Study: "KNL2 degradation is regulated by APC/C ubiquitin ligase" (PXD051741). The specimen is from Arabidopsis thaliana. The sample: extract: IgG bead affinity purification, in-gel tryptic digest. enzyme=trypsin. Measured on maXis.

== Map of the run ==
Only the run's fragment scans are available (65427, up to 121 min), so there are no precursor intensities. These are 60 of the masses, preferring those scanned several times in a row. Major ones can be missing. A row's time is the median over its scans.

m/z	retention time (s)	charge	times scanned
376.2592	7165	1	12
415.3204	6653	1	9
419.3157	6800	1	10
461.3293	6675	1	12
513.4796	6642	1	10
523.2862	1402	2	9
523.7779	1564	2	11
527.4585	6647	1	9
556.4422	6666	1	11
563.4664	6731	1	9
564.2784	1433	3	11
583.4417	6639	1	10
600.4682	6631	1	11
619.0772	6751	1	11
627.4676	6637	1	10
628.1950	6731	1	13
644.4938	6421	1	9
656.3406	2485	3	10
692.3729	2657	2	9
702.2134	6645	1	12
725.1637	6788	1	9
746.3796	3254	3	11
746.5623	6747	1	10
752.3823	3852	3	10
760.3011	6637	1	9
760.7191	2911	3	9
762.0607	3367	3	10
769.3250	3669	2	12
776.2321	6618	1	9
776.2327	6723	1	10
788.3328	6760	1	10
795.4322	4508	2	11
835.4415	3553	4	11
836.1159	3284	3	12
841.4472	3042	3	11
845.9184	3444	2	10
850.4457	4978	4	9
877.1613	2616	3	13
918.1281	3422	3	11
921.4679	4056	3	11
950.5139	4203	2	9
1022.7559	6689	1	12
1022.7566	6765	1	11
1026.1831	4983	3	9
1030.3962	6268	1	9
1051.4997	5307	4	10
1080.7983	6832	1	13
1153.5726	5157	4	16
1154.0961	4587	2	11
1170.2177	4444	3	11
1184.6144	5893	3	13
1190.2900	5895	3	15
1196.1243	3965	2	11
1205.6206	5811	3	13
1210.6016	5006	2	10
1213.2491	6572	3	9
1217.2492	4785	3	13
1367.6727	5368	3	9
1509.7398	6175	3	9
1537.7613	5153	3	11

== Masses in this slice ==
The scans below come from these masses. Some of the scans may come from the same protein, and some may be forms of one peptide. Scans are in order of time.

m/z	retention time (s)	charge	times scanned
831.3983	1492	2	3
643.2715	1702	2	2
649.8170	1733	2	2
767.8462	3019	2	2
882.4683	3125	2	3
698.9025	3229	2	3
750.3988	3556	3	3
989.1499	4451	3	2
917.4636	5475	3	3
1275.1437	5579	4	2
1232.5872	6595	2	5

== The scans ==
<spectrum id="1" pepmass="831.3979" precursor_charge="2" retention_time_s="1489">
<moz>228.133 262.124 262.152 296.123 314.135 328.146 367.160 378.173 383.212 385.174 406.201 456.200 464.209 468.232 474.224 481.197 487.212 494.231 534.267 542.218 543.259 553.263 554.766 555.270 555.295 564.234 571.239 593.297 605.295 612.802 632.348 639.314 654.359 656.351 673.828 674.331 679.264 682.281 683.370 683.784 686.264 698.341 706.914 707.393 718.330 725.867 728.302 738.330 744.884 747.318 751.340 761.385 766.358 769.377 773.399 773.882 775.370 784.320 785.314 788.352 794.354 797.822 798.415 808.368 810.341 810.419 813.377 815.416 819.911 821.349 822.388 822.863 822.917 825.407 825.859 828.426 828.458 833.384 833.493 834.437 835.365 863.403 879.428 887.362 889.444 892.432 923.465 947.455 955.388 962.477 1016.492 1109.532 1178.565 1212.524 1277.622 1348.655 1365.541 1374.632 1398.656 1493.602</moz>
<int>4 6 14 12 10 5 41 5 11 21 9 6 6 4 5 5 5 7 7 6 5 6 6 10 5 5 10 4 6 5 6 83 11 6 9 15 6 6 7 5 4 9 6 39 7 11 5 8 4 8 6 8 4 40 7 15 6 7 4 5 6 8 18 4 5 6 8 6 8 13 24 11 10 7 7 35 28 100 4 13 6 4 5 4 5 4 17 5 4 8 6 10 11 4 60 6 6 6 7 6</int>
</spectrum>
Fragment assignments: 383.212 = y3, 707.393 = y6, 923.465 = y8, 1109.532 = y10, 555.270 = y10 2+, 1277.622 = y12, 639.314 = y12 2+, 1348.655 = y13, 773.882 = y15 2+, 314.135 = b3, 385.174 = b4, 553.263 = b6, 955.388 = b10, 296.123 = b3-H2O, 367.160 = b4-H2O, 464.209 = b5-H2O, 822.388 = precursor-H2O 2+
What it could be: {"DPTAPAGETDPNLHAR": 0.90}

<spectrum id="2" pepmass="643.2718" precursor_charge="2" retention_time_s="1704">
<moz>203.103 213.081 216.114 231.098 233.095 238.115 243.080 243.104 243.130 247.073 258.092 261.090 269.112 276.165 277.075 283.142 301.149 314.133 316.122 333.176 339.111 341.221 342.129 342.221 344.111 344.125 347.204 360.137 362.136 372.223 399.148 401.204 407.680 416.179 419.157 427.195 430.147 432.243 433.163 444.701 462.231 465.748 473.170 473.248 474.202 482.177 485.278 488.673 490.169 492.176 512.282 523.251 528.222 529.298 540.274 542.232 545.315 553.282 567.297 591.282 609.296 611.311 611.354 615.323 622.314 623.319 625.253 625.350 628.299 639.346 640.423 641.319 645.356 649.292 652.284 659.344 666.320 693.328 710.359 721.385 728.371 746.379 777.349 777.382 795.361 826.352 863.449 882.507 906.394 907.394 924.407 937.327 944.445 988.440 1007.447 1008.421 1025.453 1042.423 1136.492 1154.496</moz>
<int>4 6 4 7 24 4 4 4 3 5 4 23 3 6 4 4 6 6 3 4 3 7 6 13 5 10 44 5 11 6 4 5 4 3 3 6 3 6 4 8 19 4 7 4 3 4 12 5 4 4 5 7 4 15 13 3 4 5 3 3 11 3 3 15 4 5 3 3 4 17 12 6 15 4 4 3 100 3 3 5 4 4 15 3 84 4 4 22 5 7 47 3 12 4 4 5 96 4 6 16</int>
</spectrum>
Fragment assignments: 276.165 = y2, 347.204 = y3, 462.231 = y4, 609.296 = y5, 666.320 = y6, 795.361 = y7, 924.407 = y8, 1025.453 = y9, 1154.496 = y10, 261.090 = b2, 362.136 = b3, 591.282 = y5-H2O, 649.292 = y6-NH3, 777.349 = y7-H2O, 906.394 = y8-H2O, 1007.447 = y9-H2O, 1008.421 = y9-NH3, 1136.492 = y10-H2O, 243.080 = b2-H2O, 344.125 = b3-H2O, 473.170 = b4-H2O, 233.095 = a2, 203.103 = int. ET-CO, 231.098 = int. ET, 342.129 = int. ETE-H2O, 360.137 = int. ETE
What it could be: {"METEEGFDATR": 0.99}

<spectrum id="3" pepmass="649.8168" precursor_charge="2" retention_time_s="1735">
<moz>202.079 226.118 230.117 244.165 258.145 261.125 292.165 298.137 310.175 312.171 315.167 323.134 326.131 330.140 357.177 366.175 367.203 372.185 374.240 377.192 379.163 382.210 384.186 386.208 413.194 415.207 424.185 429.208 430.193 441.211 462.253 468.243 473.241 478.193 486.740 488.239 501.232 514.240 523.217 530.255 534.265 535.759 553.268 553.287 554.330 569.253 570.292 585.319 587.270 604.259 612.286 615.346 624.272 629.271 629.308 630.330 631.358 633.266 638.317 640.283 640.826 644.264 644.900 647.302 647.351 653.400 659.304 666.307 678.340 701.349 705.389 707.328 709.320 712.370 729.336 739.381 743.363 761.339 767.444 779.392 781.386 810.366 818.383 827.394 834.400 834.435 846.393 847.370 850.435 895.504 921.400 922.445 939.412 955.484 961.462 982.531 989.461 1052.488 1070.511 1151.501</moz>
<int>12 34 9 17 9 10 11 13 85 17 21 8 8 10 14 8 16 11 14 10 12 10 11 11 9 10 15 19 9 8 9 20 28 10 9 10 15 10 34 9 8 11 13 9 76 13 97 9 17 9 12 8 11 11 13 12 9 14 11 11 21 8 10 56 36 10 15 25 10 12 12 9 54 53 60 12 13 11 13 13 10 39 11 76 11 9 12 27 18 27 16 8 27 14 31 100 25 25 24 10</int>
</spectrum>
Fragment assignments: 310.175 = y2, 473.241 = y3, 570.292 = y4, 712.370 = y6, 827.394 = y7, 955.484 = y8, 1070.511 = y9, 535.759 = y9 2+, 587.270 = b5, 729.336 = b7, 989.461 = b9, 292.165 = y2-H2O, 553.268 = y4-NH3, 810.366 = y7-NH3, 1052.488 = y9-H2O, 326.131 = b3-H2O, 569.253 = b5-H2O, 640.283 = b6-H2O, 701.349 = a7, 961.462 = a9, 424.185 = int. PYY, 430.193 = int. DKDA
What it could be: {"DLDKDAAPYYK": 0.99}
Another precursor seems to contribute: SNISGANVPNVPK [z=2] - 244.165 = y2, 315.167 = b3, 530.255 = b6, 554.330 = y5, 653.400 = y6, 743.363 = b8, 767.444 = y7, 895.504 = y9, 982.531 = y10

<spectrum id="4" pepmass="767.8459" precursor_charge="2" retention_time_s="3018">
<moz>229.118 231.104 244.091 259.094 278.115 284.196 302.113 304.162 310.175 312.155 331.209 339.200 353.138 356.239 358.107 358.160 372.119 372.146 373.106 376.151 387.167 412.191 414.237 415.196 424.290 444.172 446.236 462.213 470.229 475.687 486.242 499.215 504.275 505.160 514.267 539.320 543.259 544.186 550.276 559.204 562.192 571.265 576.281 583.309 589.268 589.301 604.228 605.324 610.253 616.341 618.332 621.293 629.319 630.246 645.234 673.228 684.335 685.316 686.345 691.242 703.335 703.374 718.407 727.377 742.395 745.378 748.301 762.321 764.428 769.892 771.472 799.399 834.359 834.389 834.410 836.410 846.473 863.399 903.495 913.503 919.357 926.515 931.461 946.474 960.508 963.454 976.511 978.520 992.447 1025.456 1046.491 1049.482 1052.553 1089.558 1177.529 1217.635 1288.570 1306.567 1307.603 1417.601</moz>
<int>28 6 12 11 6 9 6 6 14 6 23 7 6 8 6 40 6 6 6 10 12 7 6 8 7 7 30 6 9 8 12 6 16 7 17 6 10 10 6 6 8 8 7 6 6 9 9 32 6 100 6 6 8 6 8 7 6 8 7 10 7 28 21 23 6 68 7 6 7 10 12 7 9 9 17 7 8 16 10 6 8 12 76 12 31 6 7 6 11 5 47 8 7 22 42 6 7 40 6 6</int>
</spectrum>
Fragment assignments: 331.209 = y3, 446.236 = y4, 616.341 = y6, 745.378 = y7, 931.461 = y8, 1046.491 = y9, 1177.529 = y10, 589.268 = y10 2+, 1306.567 = y11, 229.118 = b2, 358.160 = b3, 604.228 = b5, 919.357 = b7, 727.377 = y7-H2O, 1288.570 = y11-H2O, 1417.601 = y12-H2O, 259.094 = int. EE, 302.113 = int. DW, 505.160 = int. EEMD, 562.192 = int. EMDW
What it could be: {"VEEMDWEGIDGVR": 0.99}

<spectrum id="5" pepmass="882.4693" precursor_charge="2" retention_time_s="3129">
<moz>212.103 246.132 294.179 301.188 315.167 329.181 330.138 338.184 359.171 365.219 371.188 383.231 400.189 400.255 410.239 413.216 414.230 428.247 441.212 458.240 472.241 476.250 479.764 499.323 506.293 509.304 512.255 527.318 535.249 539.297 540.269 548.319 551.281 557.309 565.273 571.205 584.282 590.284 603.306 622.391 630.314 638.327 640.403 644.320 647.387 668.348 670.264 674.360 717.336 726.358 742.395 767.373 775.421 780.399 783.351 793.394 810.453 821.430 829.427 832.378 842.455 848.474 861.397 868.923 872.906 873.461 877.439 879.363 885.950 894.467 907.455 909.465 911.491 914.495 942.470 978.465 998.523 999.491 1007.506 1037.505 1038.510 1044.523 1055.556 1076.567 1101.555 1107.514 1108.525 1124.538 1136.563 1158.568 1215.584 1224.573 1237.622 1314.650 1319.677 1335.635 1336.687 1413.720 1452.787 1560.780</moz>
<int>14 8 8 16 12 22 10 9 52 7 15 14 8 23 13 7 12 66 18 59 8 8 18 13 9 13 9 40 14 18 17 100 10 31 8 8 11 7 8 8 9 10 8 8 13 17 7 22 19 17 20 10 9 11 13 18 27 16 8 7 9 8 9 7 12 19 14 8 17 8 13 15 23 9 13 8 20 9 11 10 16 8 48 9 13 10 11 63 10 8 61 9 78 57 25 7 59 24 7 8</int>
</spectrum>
Fragment assignments: 294.179 = y2, 674.360 = y6, 821.430 = y7, 1037.505 = y9, 1124.538 = y10, 1237.622 = y11, 1336.687 = y12, 329.181 = b4, 428.247 = b5, 527.318 = b6, 640.403 = b7, 1107.514 = y10-NH3, 410.239 = b5-H2O, 509.304 = b6-H2O, 622.391 = b7-H2O, 301.188 = a4, 400.255 = a5, 499.323 = a6, 873.461 = precursor-H2O 2+, 1108.525 = y10-NH3 13C
What it could be: {"TGGLVVLSESFGHSVFK": 0.99}

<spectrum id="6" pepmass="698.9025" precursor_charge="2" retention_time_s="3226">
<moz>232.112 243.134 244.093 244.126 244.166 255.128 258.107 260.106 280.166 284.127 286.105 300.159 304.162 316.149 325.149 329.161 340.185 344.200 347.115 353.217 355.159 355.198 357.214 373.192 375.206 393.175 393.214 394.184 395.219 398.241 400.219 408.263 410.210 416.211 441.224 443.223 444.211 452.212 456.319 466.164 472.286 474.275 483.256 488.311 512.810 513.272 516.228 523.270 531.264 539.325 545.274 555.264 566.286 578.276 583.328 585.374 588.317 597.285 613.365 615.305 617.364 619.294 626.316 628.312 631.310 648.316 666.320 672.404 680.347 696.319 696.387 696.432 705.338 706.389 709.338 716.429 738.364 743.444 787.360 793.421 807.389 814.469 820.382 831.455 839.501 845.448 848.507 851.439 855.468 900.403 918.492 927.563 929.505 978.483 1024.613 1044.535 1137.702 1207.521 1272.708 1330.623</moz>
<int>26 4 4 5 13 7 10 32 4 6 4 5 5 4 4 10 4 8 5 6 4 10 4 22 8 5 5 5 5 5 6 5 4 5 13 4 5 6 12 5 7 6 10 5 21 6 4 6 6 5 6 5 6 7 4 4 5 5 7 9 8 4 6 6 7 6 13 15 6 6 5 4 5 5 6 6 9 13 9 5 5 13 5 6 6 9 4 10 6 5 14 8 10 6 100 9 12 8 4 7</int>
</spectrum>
Fragment assignments: 472.286 = y4, 585.374 = y5, 672.404 = y6, 743.444 = y7, 814.469 = y8, 927.563 = y9, 1024.613 = y10, 512.810 = y10 2+, 1137.702 = y11, 260.106 = b2, 373.192 = b3, 583.328 = b5, 232.112 = a2, 353.217 = int. PLAA
What it could be: {"C[+57.0215]VIPLAASISPIR": 0.99}

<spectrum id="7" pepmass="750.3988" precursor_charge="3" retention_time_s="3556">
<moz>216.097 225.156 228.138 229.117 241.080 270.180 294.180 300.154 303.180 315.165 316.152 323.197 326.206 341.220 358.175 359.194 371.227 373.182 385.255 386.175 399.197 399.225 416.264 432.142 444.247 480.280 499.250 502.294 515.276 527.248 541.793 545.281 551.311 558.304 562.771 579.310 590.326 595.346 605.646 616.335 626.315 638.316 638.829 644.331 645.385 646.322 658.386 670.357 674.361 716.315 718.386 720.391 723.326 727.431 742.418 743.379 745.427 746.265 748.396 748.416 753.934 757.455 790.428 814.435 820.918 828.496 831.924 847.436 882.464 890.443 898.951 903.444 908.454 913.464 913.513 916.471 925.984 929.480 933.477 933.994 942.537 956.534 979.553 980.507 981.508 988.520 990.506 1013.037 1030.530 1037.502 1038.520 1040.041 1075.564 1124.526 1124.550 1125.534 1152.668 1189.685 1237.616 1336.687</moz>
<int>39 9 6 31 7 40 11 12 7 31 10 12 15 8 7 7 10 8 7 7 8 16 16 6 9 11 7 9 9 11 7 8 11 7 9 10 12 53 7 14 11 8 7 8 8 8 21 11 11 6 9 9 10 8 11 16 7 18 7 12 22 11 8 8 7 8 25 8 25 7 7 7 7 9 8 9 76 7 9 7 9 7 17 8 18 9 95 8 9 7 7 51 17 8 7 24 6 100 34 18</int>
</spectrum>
Compared with scan 5, this peptide measures about 485.25 Da heavier. The peaks in common include scan 5's y2, y6, y9, y10, y11 and y12. Moved by the same mass: scan 5's b4 to 814.435 (b9 here), b5 to 913.513 (b10 here).
Fragment assignments: 294.180 = y2, 480.280 = y4, 674.361 = y6, 908.454 = y8, 1037.502 = y9, 1124.526 = y10, 562.771 = y10 2+, 1237.616 = y11, 1336.687 = y12, 718.386 = y13 2+, 882.464 = y17 2+, 925.984 = y18 2+, 990.506 = y19 2+, 1040.041 = y20 2+, 1075.564 = y21 2+, 270.180 = b3, 399.225 = b4, 644.331 = b7, 814.435 = b9, 913.513 = b10, 890.443 = y8-H2O, 981.508 = y19-H2O 2+, 626.315 = b7-H2O, 371.227 = a4, 216.097 = int. TGG, 300.154 = int. AVE, 316.152 = int. VES
What it could be: {"VAVESTGGLVVLSESFGHSVFK": 0.99}

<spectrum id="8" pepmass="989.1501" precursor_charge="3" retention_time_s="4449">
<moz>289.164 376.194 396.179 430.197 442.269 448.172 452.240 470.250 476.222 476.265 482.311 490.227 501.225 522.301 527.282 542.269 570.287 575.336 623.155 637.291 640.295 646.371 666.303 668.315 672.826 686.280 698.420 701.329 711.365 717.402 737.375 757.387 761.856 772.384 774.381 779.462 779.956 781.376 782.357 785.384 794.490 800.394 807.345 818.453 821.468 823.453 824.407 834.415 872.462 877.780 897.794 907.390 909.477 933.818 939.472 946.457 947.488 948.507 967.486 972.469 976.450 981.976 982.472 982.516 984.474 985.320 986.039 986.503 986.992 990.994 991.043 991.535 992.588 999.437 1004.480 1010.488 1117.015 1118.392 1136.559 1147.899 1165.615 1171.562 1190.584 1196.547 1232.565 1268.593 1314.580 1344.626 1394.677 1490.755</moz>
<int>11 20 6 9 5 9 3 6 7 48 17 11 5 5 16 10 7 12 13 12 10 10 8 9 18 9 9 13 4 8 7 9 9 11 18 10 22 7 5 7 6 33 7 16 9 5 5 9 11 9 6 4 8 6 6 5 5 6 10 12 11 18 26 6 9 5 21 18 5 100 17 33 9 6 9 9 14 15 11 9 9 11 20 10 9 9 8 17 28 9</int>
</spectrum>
Fragment assignments: 476.265 = y4, 575.336 = y5, 646.371 = y6, 717.402 = y7, 818.453 = y8, 947.488 = y9, 1190.584 = y11, 1394.677 = y13, 761.856 = y14 2+, 701.329 = b6, 800.394 = b7, 1344.626 = b12
What it could be: {"QWVDTAVSTENLVQGFDQETAAVVMAR": 0.90}

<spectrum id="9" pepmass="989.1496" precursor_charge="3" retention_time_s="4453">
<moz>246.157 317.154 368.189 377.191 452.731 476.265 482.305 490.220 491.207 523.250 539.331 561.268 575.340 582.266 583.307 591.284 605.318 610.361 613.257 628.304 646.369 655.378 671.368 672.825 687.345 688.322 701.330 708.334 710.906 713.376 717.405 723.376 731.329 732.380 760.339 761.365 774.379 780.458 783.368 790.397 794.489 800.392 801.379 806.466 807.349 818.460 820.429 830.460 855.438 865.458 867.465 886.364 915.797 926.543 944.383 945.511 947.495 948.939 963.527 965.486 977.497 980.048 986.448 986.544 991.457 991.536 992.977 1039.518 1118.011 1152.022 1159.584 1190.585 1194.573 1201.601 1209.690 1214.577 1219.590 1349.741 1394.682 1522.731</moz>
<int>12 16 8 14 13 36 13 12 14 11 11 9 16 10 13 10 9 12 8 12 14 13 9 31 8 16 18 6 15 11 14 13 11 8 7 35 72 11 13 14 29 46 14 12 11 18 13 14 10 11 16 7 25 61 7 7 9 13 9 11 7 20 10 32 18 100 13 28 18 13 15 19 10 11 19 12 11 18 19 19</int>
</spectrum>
The same precursor as scan 8 and at about the same time. The peaks in common include scan 8's y4, y5, y6, y7, y8, y9, y11 and y13.
Fragment assignments: 246.157 = y2, 377.191 = y3, 476.265 = y4, 575.340 = y5, 646.369 = y6, 717.405 = y7, 818.460 = y8, 947.495 = y9, 1190.585 = y11, 1394.682 = y13, 1522.731 = y14, 701.330 = b6, 800.392 = b7, 1159.584 = y22-H2O 2+, 613.257 = b5-NH3, 783.368 = b7-NH3
What it could be: {"QWVDTAVSTENLVQGFDQETAAVVMAR": 0.99}

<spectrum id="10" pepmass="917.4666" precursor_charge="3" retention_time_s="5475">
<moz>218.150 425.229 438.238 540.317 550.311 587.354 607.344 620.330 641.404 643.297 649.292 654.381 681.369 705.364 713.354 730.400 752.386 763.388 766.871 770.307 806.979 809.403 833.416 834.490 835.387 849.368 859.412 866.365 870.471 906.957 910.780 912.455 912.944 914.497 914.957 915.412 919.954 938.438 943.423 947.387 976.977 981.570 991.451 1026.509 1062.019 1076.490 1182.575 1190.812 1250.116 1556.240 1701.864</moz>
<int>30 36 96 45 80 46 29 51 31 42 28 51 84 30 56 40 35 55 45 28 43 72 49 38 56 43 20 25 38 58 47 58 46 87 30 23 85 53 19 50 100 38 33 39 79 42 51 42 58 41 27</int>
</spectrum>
Fragment assignments: 218.150 = y2, 438.238 = y4, 809.403 = y7, 938.438 = y8, 1182.575 = y10, 587.354 = b6
What it could be: {"VPPPPVFVFVLDTC[+57.0215]MIEEELGYAK": 0.90}

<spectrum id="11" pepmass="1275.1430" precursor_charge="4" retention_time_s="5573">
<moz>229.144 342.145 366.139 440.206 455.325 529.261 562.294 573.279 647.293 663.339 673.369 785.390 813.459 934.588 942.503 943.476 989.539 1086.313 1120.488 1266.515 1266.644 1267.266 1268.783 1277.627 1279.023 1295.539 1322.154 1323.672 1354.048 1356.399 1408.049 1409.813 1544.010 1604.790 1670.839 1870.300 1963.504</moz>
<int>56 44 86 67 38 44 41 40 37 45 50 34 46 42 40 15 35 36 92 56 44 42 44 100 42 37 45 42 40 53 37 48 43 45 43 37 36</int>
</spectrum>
Fragment assignments: -
What it could be: unknown

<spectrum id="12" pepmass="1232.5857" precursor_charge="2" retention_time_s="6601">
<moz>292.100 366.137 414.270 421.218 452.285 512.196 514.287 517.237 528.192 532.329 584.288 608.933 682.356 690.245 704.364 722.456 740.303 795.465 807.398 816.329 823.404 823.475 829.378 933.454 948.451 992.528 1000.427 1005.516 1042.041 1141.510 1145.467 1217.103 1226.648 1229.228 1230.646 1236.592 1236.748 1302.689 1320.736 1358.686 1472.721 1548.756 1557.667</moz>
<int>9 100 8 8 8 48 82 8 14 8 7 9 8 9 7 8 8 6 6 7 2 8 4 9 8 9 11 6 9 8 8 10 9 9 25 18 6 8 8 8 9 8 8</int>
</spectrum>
Fragment assignments: -
What it could be: unknown

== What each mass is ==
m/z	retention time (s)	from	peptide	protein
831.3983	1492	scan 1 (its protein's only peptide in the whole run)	DPTAPAGETDPNLHAR	RBL15 (rests on one peptide)
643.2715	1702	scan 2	METEEGFDATR	SEC23F (or a close relative)
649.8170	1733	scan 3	DLDKDAAPYYK	SEC23F (or a close relative)
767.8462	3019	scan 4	VEEMDWEGIDGVR	SEC23F
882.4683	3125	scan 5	TGGLVVLSESFGHSVFK	SEC23F (or a close relative)
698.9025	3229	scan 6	C[+57.0215]VIPLAASISPIR	SEC23F
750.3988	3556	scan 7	VAVESTGGLVVLSESFGHSVFK	SEC23F
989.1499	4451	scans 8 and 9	QWVDTAVSTENLVQGFDQETAAVVMAR	SEC23F
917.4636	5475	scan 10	VPPPPVFVFVLDTC[+57.0215]MIEEELGYAK	SEC23F
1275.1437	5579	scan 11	not assigned	-
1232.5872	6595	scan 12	not assigned	-

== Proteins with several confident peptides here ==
- Scans 2, 3, 4, 5, 6, 7, 8, 9 and 10: 8 peptides of Protein transport protein SEC23 F (SEC23F, Q8VXX0). These scans cover residues 10-22, 38-50, 130-153, 325-335, 372-393, 512-538 and 544-554 of its 772 residues. 3 of the peptides could also come from a close relative.